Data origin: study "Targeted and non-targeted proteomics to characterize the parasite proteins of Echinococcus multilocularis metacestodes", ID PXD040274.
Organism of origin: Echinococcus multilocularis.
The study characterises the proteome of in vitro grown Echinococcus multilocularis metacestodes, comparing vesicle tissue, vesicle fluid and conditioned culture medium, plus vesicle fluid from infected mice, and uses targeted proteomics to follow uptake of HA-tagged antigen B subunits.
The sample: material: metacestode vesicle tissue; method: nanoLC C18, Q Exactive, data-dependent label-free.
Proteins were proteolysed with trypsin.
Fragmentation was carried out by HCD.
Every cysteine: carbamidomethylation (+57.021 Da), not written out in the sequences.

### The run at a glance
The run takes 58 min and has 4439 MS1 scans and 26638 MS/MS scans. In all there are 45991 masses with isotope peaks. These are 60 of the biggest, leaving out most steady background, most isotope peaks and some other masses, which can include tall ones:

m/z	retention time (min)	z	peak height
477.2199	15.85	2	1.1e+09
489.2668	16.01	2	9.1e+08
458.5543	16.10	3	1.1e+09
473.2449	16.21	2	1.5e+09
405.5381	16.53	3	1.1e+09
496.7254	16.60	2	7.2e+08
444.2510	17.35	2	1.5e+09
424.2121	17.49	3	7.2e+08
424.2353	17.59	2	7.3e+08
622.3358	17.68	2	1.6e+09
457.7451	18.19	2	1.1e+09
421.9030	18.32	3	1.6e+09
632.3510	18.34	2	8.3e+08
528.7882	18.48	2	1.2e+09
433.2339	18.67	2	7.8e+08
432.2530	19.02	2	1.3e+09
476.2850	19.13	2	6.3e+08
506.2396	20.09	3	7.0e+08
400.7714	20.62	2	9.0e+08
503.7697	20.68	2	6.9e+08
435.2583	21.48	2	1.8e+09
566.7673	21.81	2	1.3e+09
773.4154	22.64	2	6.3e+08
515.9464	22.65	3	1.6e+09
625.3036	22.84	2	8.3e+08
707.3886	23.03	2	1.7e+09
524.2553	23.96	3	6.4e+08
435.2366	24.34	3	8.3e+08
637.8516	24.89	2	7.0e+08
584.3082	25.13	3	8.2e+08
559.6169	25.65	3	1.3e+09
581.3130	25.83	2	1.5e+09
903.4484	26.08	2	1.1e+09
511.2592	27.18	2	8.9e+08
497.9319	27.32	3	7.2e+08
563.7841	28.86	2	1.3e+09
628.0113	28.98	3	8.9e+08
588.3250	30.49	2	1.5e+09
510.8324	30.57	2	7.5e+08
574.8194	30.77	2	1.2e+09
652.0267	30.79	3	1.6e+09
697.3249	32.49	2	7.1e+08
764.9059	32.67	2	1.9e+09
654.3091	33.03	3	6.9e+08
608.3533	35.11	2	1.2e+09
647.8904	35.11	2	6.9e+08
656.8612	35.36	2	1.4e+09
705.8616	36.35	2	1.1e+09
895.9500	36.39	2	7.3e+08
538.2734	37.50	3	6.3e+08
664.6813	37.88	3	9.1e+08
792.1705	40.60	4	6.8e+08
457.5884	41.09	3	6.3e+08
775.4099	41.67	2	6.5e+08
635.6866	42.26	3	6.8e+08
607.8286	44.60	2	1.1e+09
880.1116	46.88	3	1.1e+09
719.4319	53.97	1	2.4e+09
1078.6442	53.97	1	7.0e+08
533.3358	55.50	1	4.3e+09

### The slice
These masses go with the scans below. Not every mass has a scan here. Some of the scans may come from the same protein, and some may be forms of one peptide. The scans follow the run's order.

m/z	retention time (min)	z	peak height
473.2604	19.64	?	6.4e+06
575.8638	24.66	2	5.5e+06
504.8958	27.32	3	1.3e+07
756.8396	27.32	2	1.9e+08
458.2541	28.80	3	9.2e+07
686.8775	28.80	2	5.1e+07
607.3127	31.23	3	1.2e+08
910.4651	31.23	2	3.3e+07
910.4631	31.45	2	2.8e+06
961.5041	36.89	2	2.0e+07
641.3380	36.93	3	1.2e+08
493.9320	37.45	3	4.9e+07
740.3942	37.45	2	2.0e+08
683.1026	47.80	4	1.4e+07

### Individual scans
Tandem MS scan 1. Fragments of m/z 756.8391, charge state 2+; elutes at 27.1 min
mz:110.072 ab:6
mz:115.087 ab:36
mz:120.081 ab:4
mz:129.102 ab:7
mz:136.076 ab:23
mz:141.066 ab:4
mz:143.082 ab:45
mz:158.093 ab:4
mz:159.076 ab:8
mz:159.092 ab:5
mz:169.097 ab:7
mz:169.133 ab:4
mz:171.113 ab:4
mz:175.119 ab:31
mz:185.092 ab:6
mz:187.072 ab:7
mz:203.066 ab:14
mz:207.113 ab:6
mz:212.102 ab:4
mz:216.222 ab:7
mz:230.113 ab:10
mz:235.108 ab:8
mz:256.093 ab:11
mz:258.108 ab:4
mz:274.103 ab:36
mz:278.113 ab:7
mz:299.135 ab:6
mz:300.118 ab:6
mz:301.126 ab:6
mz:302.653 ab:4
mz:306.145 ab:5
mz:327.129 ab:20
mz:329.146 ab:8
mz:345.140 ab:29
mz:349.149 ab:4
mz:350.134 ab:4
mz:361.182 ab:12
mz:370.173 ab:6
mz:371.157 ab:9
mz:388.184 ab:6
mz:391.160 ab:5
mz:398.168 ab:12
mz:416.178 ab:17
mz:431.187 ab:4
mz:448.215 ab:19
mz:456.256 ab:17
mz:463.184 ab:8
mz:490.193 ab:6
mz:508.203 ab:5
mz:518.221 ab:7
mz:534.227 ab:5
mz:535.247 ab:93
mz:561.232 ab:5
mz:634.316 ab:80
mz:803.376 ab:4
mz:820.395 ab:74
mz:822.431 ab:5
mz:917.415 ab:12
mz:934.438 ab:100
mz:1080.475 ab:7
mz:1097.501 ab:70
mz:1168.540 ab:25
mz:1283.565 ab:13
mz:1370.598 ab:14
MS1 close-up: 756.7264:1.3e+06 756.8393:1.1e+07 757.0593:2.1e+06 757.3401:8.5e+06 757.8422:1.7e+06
Peak labels: y1 at 175.119, y3 at 361.182, y4 at 448.215, y5 at 535.247, y6 at 634.316, y7 at 820.395, y8 at 934.438, y9 at 1097.501, y10 at 1168.540, y11 at 1283.565, y12 at 1370.598, b2 at 143.082, b3 at 230.113, b4 at 345.140, b5 at 416.178, y1-NH3 at 158.093, y4-NH3 at 431.187, y5-NH3 at 518.221, y7-NH3 at 803.376, y8-NH3 at 917.415, y9-NH3 at 1080.475, b3-H2O at 212.102, b4-H2O at 327.129, b5-H2O at 398.168, b6-H2O at 561.232, a2 at 115.087, a5 at 388.184, int. AS-H2O at 141.066, int. AS at 159.076, int. DA at 187.072, int. SD at 203.066, int. AY-CO at 207.113, int. AY at 235.108, int. ASD-H2O at 256.093, int. ASD at 274.103, int. YN at 278.113, int. AYN at 349.149, int. DAY at 350.134, imm Y at 136.076, imm W at 159.092
Call: AASDAYNWVSSGER
Posterior probability: 99%
Source protein: Sj ts4 protein (EmuJ_000393000, A0A068XWY5)

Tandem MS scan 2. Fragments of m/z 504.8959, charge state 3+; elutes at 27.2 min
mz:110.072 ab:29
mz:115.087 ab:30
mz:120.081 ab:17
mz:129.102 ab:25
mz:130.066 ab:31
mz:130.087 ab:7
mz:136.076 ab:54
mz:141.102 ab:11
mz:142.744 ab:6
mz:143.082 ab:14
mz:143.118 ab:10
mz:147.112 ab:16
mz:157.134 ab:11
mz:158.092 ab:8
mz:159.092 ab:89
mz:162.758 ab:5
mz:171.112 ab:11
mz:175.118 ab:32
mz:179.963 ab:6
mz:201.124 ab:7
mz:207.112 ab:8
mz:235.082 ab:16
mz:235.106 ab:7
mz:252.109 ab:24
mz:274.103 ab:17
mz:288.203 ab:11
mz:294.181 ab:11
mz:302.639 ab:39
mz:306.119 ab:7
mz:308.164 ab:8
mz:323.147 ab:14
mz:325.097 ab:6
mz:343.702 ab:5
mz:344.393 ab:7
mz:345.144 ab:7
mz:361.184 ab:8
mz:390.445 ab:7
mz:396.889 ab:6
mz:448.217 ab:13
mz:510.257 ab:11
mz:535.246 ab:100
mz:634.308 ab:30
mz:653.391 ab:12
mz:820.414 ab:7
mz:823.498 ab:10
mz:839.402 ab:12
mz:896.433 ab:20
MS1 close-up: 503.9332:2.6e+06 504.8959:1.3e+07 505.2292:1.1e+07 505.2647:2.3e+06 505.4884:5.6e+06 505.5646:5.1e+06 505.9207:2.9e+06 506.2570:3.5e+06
Same neutral mass as scan 1, at another charge and at about the same time. Shared peaks include scan 1's b2, b4, y1, y3, y4, y5 and y6.
Peak labels: y1 at 175.118, y3 at 361.184, y4 at 448.217, y5 at 535.246, y6 at 634.308, b2 at 143.082, b4 at 345.144, y1-NH3 at 158.092, a2 at 115.087, int. AY-CO at 207.112, int. AY at 235.106, int. ASD at 274.103, imm Y at 136.076, imm W at 159.092
Call: AASDAYNWVSSGER
Posterior probability: 99%
Source protein: Sj ts4 protein (EmuJ_000393000, A0A068XWY5)

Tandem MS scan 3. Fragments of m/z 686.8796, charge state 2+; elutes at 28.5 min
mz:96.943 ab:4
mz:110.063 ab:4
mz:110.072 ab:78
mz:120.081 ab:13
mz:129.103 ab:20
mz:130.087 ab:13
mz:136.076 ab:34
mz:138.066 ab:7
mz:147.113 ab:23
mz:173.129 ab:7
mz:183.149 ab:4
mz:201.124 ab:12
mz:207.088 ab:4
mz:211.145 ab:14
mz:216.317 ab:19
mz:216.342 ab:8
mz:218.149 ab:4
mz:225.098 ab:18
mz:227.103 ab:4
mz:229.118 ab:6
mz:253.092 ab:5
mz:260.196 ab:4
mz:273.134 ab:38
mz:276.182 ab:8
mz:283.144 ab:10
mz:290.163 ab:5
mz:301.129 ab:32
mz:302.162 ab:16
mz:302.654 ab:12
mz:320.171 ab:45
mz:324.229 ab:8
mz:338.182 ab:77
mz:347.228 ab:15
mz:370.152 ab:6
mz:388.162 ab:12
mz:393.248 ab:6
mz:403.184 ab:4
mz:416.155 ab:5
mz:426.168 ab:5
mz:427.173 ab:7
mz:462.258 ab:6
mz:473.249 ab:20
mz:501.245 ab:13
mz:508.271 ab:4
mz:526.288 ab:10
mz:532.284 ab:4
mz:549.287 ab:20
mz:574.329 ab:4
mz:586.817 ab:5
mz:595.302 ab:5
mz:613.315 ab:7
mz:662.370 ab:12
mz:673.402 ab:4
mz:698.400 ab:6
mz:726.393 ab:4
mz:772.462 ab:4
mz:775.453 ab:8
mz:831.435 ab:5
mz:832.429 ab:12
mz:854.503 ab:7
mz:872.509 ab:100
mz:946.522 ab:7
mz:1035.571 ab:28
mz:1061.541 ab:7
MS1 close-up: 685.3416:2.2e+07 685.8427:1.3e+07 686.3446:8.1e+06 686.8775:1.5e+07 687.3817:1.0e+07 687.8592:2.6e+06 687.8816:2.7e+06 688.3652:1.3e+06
Peak labels: y1 at 147.113, y2 at 260.196, y3 at 347.228, y4 at 462.258, y5 at 549.287, y6 at 662.370, y7 at 775.453, y8 at 872.509, y9 at 1035.571, y10++ at 586.817, b2 at 201.124, b3 at 338.182, b4 at 501.245, y1-H2O at 129.103, y1-NH3 at 130.087, y8-H2O at 854.503, b3-H2O at 320.171, a2 at 173.129, a4 at 473.249, int. PL-CO at 183.149, int. SH-H2O at 207.088, int. PL at 211.145, int. SH at 225.098, int. HY-CO at 273.134, int. HY at 301.129, int. PLI at 324.229, int. SHY-H2O at 370.152, int. SHY at 388.162, int. ISDS at 403.184, int. PLISD at 526.288, int. PLISDS at 613.315, imm H at 110.072, imm Y at 136.076
Call: LSHYPLISDSLK
Posterior probability: 99%
Source protein: Sj ts4 protein (EmuJ_000393000, A0A068XWY5)

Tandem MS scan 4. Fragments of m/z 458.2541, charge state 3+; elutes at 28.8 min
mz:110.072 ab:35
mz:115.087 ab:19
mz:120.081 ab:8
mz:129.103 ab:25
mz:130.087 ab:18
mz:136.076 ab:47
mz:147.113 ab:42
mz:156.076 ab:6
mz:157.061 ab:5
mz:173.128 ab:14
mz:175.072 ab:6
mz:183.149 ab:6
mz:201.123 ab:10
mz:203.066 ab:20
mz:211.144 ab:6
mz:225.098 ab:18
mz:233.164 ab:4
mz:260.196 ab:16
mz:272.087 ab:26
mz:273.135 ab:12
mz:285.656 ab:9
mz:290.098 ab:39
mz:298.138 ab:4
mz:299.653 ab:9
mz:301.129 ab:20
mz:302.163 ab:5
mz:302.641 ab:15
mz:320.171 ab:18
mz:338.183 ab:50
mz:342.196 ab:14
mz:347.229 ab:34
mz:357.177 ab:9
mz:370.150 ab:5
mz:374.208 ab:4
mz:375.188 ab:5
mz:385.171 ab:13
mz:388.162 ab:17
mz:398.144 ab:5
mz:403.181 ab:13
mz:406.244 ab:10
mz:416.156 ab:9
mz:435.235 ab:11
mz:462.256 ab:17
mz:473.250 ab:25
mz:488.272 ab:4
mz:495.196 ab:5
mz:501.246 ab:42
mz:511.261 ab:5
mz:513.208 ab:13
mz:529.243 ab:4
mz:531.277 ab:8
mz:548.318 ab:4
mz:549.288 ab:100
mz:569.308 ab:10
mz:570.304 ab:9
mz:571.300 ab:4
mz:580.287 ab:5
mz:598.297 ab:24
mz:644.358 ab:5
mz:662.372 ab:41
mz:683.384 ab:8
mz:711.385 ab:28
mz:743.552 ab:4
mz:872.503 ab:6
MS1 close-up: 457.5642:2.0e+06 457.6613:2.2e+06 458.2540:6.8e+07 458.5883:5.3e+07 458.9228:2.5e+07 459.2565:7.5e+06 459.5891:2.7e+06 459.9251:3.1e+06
Same neutral mass as scan 3, in a different charge state and at about the same time. Recurring here: that scan's b4, y1, y2, y3, y4, y5, y6 and y8.
Peak labels: y1 at 147.113, y2 at 260.196, y3 at 347.229, y4 at 462.256, y5 at 549.288, y6 at 662.372, y8 at 872.503, b2 at 201.123, b3 at 338.183, b4 at 501.246, b5 at 598.297, b5++ at 299.653, b6 at 711.385, y1-H2O at 129.103, y1-NH3 at 130.087, y5-H2O at 531.277, y6-H2O at 644.358, b3-H2O at 320.171, b5-H2O at 580.287, a2 at 173.128, a4 at 473.250, a5 at 570.304, a6 at 683.384, int. SD-CO at 175.072, int. PL-CO at 183.149, int. SD at 203.066, int. PL at 211.144, int. SH at 225.098, int. SDS-H2O at 272.087, int. HY-CO at 273.135, int. SDS at 290.098, int. HY at 301.129, int. SHY-H2O at 370.150, int. YPL at 374.208, int. SHY at 388.162, int. ISDS at 403.181, imm H at 110.072, imm Y at 136.076
Call: LSHYPLISDSLK
Posterior probability: 99%
Source protein: Sj ts4 protein (EmuJ_000393000, A0A068XWY5)

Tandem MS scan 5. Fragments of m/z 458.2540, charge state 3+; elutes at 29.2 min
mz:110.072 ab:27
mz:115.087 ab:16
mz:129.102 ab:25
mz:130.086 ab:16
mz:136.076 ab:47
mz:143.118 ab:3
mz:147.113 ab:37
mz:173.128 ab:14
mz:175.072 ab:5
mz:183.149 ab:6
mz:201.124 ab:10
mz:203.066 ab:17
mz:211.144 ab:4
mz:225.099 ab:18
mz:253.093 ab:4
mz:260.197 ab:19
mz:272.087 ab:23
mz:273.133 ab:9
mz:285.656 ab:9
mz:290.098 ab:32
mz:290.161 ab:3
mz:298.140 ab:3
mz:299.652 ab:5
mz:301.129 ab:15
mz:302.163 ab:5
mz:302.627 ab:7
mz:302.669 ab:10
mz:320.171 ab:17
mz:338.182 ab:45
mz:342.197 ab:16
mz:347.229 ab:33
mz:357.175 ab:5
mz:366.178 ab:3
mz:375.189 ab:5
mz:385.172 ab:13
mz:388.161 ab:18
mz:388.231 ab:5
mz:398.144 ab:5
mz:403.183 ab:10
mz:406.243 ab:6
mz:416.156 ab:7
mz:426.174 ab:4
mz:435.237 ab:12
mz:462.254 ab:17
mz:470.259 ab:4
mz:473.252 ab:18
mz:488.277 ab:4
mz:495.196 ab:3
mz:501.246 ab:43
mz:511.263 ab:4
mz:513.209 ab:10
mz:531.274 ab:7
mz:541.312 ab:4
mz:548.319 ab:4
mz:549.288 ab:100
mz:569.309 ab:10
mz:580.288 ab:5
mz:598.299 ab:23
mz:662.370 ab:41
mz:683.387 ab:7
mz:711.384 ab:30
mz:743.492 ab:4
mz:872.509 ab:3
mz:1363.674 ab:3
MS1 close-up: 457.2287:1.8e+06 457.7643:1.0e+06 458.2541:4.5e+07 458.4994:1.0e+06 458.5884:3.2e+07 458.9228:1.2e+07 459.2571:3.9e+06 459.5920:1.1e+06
Same precursor as scan 4 and at about the same time. The peaks in common include scan 4's b6, y1, y2, y3, y4, y5, y6 and y8.
Peak labels: y1 at 147.113, y2 at 260.197, y3 at 347.229, y4 at 462.254, y5 at 549.288, y6 at 662.370, y7++ at 388.231, y8 at 872.509, b2 at 201.124, b3 at 338.182, b4 at 501.246, b5 at 598.299, b5++ at 299.652, b6 at 711.384, y1-H2O at 129.102, y1-NH3 at 130.086, y5-H2O at 531.274, b3-H2O at 320.171, b5-H2O at 580.288, a2 at 173.128, a4 at 473.252, a6 at 683.387, int. SD-CO at 175.072, int. PL-CO at 183.149, int. SD at 203.066, int. PL at 211.144, int. SH at 225.099, int. SDS-H2O at 272.087, int. HY-CO at 273.133, int. SDS at 290.098, int. HY at 301.129, int. SHY at 388.161, int. ISDS at 403.183, int. HYPL at 511.263, imm H at 110.072, imm Y at 136.076
Call: LSHYPLISDSLK
Posterior probability: 99%
Source protein: Sj ts4 protein (EmuJ_000393000, A0A068XWY5)

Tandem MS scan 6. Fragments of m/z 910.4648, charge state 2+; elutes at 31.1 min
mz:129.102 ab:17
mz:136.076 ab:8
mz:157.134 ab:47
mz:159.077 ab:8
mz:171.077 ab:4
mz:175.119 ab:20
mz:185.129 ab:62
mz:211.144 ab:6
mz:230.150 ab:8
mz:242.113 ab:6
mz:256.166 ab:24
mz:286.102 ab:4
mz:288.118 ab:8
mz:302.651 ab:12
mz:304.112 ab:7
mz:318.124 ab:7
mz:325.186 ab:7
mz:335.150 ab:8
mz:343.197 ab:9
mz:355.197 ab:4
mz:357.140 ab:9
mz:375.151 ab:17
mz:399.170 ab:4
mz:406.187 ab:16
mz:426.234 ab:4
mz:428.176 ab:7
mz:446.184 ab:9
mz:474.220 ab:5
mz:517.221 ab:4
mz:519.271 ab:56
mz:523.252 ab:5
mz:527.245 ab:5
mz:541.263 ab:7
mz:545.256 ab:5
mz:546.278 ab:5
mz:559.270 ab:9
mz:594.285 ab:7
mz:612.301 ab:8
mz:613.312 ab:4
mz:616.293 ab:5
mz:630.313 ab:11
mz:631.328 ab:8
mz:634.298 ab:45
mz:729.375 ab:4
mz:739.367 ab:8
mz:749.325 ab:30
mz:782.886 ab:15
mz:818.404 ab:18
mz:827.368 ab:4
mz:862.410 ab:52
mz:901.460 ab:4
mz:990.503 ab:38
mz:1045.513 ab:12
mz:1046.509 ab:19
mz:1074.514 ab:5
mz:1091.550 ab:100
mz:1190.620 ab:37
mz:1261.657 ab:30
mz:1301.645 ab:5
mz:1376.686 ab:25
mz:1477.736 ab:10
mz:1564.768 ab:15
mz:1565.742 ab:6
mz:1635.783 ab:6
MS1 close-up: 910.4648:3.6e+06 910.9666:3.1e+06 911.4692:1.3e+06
Peak labels: y1 at 175.119, y2 at 335.150, y3 at 406.187, y4 at 519.271, y5 at 634.298, y6 at 749.325, y7 at 862.410, y8 at 990.503, y9 at 1091.550, y9++ at 546.278, y10 at 1190.620, y11 at 1261.657, y11++ at 631.328, y12 at 1376.686, y13 at 1477.736, y13++ at 739.367, y14 at 1564.768, y14++ at 782.886, y15++ at 818.404, b2 at 185.129, b3 at 256.166, b4 at 343.197, b6 at 559.270, b7 at 630.313, b8 at 729.375, y2-NH3 at 318.124, y5-H2O at 616.293, b4-H2O at 325.186, b5-H2O at 426.234, b6-H2O at 541.263, b7-H2O at 612.301, a2 at 157.134, p-H2O++ at 901.460, int. AS at 159.077, int. TK at 230.150, int. STD-H2O at 286.102, int. TDA at 288.118, int. STD at 304.112, int. ASTD at 375.151
Call: ALASTDAVTKLDDIACR
Posterior probability: 99%
Source protein: Sj ts4 protein (EmuJ_000393000, A0A068XWY5)

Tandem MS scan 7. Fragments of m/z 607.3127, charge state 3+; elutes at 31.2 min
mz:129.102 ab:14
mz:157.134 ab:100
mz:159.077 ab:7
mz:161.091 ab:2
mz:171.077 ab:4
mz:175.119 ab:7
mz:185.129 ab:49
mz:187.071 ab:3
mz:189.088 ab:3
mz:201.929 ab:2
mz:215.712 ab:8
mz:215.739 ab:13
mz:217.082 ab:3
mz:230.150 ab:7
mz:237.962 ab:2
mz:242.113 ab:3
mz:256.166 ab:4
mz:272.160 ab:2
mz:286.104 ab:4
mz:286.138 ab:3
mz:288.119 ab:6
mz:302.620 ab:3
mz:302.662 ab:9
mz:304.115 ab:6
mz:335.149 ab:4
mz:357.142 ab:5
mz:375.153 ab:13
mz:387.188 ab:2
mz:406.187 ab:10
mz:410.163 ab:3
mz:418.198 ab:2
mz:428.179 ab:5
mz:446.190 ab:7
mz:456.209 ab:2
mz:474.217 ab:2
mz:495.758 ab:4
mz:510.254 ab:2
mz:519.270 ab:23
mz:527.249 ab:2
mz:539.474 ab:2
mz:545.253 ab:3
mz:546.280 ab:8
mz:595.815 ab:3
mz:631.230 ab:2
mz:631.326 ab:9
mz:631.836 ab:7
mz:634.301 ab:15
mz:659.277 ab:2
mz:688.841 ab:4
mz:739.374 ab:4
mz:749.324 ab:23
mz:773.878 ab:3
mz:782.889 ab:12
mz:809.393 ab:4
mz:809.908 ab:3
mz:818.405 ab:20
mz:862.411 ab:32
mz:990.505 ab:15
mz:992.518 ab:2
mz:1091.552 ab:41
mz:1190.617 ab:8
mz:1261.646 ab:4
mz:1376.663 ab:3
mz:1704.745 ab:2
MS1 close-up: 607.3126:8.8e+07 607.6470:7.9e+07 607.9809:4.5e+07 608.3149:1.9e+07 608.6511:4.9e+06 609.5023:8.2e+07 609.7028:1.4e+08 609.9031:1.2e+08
Same neutral mass as scan 6, in a different charge state and at about the same time. Recurring here: that scan's y9++, y10, y11, y11++, y12, y13++, y14++ and y15++.
Peak labels: y1 at 175.119, y2 at 335.149, y3 at 406.187, y4 at 519.270, y5 at 634.301, y6 at 749.324, y7 at 862.411, y8 at 990.505, y8++ at 495.758, y9 at 1091.552, y9++ at 546.280, y10 at 1190.617, y10++ at 595.815, y11 at 1261.646, y11++ at 631.326, y12 at 1376.663, y12++ at 688.841, y13++ at 739.374, y14++ at 782.889, y15++ at 818.405, b2 at 185.129, b3 at 256.166, y14-H2O++ at 773.878, y15-H2O++ at 809.393, a2 at 157.134, int. AS at 159.077, int. ST-CO at 161.091, int. ST-H2O at 171.077, int. DA at 187.071, int. ST at 189.088, int. TD at 217.082, int. TK at 230.150, int. LAS at 272.160, int. STD-H2O at 286.104, int. DAV at 286.138, int. TDA at 288.119, int. STD at 304.115, int. ASTD at 375.153, int. TDAV at 387.188
Call: ALASTDAVTKLDDIACR
Posterior probability: 99%
Source protein: Sj ts4 protein (EmuJ_000393000, A0A068XWY5)

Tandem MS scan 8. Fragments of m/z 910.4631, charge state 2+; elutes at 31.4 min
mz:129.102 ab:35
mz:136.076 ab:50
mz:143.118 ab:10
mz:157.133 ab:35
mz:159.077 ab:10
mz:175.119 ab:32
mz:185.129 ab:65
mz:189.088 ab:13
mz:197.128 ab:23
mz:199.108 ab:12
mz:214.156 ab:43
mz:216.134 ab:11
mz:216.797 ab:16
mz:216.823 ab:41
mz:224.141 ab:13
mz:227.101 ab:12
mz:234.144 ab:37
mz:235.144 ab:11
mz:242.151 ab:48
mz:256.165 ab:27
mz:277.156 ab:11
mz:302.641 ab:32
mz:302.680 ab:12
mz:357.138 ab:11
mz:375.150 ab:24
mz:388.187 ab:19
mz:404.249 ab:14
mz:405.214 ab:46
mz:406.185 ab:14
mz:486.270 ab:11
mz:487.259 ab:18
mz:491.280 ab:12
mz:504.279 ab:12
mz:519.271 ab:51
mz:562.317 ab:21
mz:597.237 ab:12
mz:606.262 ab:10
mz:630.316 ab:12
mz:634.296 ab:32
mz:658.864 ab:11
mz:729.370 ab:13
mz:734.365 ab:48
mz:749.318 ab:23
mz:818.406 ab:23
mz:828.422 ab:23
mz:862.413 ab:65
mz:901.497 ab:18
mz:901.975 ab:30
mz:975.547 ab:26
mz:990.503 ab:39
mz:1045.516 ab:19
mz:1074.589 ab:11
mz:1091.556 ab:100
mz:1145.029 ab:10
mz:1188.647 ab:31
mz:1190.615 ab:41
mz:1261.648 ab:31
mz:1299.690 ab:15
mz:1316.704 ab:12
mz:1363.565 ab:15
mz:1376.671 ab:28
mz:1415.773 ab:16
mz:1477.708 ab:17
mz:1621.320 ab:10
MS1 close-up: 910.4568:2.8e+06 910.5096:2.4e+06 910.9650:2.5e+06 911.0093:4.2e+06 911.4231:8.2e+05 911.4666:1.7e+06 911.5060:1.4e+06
The same precursor as scan 6 and at about the same time. The peaks in common include scan 6's y7, y8, y9, y10, y11, y12, y13 and y15++.
Peak labels: y1 at 175.119, y3 at 406.185, y4 at 519.271, y5 at 634.296, y6 at 749.318, y7 at 862.413, y8 at 990.503, y9 at 1091.556, y10 at 1190.615, y11 at 1261.648, y12 at 1376.671, y13 at 1477.708, y15++ at 818.406, b2 at 185.129, b3 at 256.165, b7 at 630.316, b8 at 729.370, a2 at 157.133, int. AS at 159.077, int. ST at 189.088, int. ASTD at 375.150
Call: ALASTDAVTKLDDIACR
Posterior probability: 99%
Source protein: Sj ts4 protein (EmuJ_000393000, A0A068XWY5)

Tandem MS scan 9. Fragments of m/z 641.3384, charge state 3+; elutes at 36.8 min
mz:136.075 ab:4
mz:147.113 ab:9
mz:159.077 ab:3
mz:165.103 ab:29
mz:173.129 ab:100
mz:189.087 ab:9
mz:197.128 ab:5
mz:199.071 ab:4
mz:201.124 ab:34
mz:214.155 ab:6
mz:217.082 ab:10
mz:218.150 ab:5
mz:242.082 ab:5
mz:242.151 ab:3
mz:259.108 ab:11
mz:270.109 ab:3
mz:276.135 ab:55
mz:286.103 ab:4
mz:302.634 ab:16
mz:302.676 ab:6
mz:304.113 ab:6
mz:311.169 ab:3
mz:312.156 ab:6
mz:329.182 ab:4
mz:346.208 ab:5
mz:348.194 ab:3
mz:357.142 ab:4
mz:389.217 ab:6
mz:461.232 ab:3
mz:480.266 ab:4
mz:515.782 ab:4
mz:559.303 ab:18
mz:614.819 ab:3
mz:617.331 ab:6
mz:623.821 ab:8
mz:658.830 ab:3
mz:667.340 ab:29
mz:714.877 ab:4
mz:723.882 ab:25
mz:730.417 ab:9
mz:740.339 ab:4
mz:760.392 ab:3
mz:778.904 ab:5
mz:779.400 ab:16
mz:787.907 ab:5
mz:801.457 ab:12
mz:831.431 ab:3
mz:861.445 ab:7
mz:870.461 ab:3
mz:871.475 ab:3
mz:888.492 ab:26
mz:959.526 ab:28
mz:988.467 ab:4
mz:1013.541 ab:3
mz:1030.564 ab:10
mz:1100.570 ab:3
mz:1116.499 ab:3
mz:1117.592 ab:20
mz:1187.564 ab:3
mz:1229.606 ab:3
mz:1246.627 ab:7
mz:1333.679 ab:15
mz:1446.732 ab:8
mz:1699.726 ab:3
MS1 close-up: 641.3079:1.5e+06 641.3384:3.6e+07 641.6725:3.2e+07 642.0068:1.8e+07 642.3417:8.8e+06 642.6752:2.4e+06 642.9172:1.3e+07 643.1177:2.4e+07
Peak labels: y1 at 147.113, y2 at 218.150, y3 at 346.208, y4 at 461.232, y5 at 617.331, y6 at 730.417, y7 at 801.457, y8 at 888.492, y9 at 959.526, y9++ at 480.266, y10 at 1030.564, y10++ at 515.782, y11 at 1117.592, y11++ at 559.303, y12 at 1246.627, y12++ at 623.821, y13 at 1333.679, y13++ at 667.340, y14 at 1446.732, y14++ at 723.882, y15++ at 787.907, y16++ at 861.445, b2 at 201.124, b3 at 348.194, y3-NH3 at 329.182, y8-NH3 at 871.475, y10-NH3 at 1013.541, y11-NH3 at 1100.570, y12-NH3 at 1229.606, y12-H2O++ at 614.819, y13-NH3++ at 658.830, y14-H2O++ at 714.877, y15-H2O++ at 778.904, y15-NH3++ at 779.400, a2 at 173.129, int. SA at 159.077, int. SE-CO at 189.087, int. SE-H2O at 199.071, int. QL-CO at 214.155, int. SE at 217.082, int. QL at 242.151, int. FQ at 276.135, int. SES-H2O at 286.103, int. SES at 304.113, int. IFQ at 389.217
Call: SIFQLSESAASAIRDQAK
Posterior probability: 99%
Source protein: Sj ts4 protein (EmuJ_000393000, A0A068XWY5)

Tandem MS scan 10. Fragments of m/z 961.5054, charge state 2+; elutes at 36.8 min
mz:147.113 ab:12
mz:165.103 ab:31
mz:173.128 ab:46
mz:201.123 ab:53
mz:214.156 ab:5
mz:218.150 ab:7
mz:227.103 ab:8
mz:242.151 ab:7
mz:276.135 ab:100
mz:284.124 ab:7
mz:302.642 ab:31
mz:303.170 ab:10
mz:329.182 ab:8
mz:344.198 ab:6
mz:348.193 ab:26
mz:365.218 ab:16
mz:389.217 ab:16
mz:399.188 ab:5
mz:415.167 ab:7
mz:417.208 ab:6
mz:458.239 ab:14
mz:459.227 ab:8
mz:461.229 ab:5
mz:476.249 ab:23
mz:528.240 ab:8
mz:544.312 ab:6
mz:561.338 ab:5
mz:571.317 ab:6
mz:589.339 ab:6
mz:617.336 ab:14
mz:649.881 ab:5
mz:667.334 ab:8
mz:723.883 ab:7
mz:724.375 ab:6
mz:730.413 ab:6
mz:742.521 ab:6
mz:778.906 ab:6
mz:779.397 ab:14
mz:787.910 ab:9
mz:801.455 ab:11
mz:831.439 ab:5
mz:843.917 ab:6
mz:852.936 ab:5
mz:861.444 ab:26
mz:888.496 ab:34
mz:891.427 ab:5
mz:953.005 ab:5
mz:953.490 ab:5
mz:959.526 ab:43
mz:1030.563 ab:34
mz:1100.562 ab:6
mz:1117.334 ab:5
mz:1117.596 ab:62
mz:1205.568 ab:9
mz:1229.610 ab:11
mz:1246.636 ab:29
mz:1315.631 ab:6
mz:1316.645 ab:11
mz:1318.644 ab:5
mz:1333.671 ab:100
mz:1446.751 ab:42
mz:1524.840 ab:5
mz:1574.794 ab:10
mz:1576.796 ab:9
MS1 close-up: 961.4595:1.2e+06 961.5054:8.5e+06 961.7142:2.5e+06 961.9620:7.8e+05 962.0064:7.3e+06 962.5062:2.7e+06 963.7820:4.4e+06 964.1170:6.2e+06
Same neutral mass as scan 9, in a different charge state and at about the same time. The peaks in common include scan 9's y11, y12, y13, y13++, y14, y14++, y15++ and y16++.
Peak labels: y1 at 147.113, y2 at 218.150, y5 at 617.336, y6 at 730.413, y7 at 801.455, y8 at 888.496, y9 at 959.526, y10 at 1030.563, y11 at 1117.596, y12 at 1246.636, y13 at 1333.671, y13++ at 667.334, y14 at 1446.751, y14++ at 723.883, y15++ at 787.910, y16++ at 861.444, b2 at 201.123, b3 at 348.193, b4 at 476.249, b5 at 589.339, b15 at 1576.796, b16++ at 852.936, y3-NH3 at 329.182, y11-NH3 at 1100.562, y12-NH3 at 1229.610, y13-NH3 at 1316.645, y15-H2O++ at 778.906, y15-NH3++ at 779.397, b4-H2O at 458.239, b4-NH3 at 459.227, b5-H2O at 571.317, b16-H2O++ at 843.917, a2 at 173.128, a5 at 561.338, int. QL-CO at 214.156, int. QL at 242.151, int. FQ at 276.135, int. IFQ at 389.217
Call: SIFQLSESAASAIRDQAK
Posterior probability: 99%
Source protein: Sj ts4 protein (EmuJ_000393000, A0A068XWY5)

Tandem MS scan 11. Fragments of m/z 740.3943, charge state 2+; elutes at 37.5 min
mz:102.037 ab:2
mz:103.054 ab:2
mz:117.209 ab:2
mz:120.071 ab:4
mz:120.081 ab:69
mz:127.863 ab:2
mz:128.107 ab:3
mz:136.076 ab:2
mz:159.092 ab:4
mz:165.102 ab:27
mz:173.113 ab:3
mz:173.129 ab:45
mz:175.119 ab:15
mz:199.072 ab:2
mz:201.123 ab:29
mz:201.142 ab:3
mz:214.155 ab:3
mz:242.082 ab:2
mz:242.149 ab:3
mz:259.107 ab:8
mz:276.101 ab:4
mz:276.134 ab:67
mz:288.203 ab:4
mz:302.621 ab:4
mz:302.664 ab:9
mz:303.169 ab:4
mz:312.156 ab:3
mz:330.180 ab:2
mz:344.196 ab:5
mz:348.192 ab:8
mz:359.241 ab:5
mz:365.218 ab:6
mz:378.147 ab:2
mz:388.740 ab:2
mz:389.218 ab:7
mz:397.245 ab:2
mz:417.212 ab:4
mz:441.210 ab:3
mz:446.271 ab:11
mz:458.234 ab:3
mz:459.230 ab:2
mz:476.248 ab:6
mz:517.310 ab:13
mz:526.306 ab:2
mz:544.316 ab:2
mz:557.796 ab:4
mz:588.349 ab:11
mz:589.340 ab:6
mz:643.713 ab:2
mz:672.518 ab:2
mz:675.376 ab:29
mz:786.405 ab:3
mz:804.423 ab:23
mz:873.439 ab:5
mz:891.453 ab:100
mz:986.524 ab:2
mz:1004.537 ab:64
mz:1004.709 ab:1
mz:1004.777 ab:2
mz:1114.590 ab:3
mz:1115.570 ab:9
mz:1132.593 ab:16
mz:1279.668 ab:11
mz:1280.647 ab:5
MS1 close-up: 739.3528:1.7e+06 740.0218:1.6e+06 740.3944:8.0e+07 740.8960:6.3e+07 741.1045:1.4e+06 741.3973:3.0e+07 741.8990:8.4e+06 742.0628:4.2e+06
Relative to scan 9, this peptide measures about 442.22 Da lighter. Shared peaks include that scan's b2 and b3. Shifted by that mass: that scan's y6 to 288.203 (y2 here), y7 to 359.241 (y3 here), y8 to 446.271 (y4 here), y9 to 517.310 (y5 here), y10 to 588.349 (y6 here).
Peak labels: y1 at 175.119, y2 at 288.203, y3 at 359.241, y4 at 446.271, y5 at 517.310, y6 at 588.349, y7 at 675.376, y8 at 804.423, y9 at 891.453, y10 at 1004.537, y11 at 1132.593, y12 at 1279.668, b2 at 201.123, b3 at 348.192, b4 at 476.248, b5 at 589.340, y8-H2O at 786.405, y9-H2O at 873.439, y10-H2O at 986.524, y11-H2O at 1114.590, y11-NH3 at 1115.570, y11-H2O++ at 557.796, b3-H2O at 330.180, b4-H2O at 458.234, b4-NH3 at 459.230, a2 at 173.129, int. QL-CO at 214.155, int. QL at 242.149, int. FQ at 276.134, int. IFQ at 389.218, imm F at 120.081
Call: SIFQLSESAASAIR
Posterior probability: 99%
Source protein: Sj ts4 protein (EmuJ_000393000, A0A068XWY5)

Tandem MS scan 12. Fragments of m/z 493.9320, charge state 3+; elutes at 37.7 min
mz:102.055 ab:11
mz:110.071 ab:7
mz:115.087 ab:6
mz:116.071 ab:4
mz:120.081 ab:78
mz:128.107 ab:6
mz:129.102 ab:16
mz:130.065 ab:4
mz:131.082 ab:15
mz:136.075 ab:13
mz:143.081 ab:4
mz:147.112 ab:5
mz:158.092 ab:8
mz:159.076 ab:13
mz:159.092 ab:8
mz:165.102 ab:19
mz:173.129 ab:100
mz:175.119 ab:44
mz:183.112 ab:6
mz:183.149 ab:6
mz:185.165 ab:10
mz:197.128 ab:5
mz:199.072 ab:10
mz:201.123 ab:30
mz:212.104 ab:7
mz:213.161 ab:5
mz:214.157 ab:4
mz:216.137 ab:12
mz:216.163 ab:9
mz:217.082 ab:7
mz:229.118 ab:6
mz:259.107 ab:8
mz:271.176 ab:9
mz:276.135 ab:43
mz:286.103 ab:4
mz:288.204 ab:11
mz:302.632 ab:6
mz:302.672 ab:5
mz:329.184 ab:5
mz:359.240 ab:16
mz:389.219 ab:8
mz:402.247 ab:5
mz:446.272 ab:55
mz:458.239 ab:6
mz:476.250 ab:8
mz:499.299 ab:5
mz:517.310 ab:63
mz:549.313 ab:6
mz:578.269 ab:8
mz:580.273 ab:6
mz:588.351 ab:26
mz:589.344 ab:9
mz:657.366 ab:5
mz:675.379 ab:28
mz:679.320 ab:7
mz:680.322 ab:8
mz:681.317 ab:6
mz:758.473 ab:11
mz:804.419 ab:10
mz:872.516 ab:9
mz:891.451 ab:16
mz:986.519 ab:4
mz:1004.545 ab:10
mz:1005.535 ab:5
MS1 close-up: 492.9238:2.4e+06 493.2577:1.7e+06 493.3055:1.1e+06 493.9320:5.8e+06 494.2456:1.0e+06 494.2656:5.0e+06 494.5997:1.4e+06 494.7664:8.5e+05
The same neutral mass as scan 11, at another charge and at about the same time. Recurring here: that scan's y3, y4, y5, y6, y7, y8, y9 and y10.
Peak labels: y1 at 175.119, y2 at 288.204, y3 at 359.240, y4 at 446.272, y5 at 517.310, y6 at 588.351, y7 at 675.379, y8 at 804.419, y9 at 891.451, y10 at 1004.545, b2 at 201.123, b4 at 476.250, y1-NH3 at 158.092, y2-NH3 at 271.176, y5-H2O at 499.299, y7-H2O at 657.366, y7-H2O++ at 329.184, y10-H2O at 986.519, b2-H2O at 183.112, b4-H2O at 458.239, a2 at 173.129, int. AA-CO at 115.087, int. SA-CO at 131.082, int. AA at 143.081, int. SA at 159.076, int. SE-H2O at 199.072, int. SE at 217.082, int. FQ at 276.135, int. IFQ at 389.219, imm E at 102.055, imm F at 120.081
Call: SIFQLSESAASAIR
Posterior probability: 99%
Source protein: Sj ts4 protein (EmuJ_000393000, A0A068XWY5)

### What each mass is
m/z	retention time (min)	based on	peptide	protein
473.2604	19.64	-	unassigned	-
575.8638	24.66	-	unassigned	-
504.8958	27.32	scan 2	AASDAYNWVSSGER	Sj ts4 protein (A0A068XWY5)
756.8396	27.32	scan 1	AASDAYNWVSSGER	Sj ts4 protein (A0A068XWY5)
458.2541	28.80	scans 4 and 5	LSHYPLISDSLK	Sj ts4 protein (A0A068XWY5)
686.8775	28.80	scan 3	LSHYPLISDSLK	Sj ts4 protein (A0A068XWY5)
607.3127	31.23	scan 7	ALASTDAVTKLDDIACR	Sj ts4 protein (A0A068XWY5)
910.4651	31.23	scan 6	ALASTDAVTKLDDIACR	Sj ts4 protein (A0A068XWY5)
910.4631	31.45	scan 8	ALASTDAVTKLDDIACR	Sj ts4 protein (A0A068XWY5)
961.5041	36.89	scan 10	SIFQLSESAASAIRDQAK	Sj ts4 protein (A0A068XWY5)
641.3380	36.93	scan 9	SIFQLSESAASAIRDQAK	Sj ts4 protein (A0A068XWY5)
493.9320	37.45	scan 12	SIFQLSESAASAIR	Sj ts4 protein (A0A068XWY5)
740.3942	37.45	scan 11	SIFQLSESAASAIR	Sj ts4 protein (A0A068XWY5)
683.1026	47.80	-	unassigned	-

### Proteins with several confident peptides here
- Scans 1, 2, 3, 4, 5, 6, 7, 8, 9, 10, 11 and 12: 5 peptides of Sj ts4 protein (EmuJ_000393000, A0A068XWY5). These scans cover residues 28-53 and 56-90 of its 316 residues.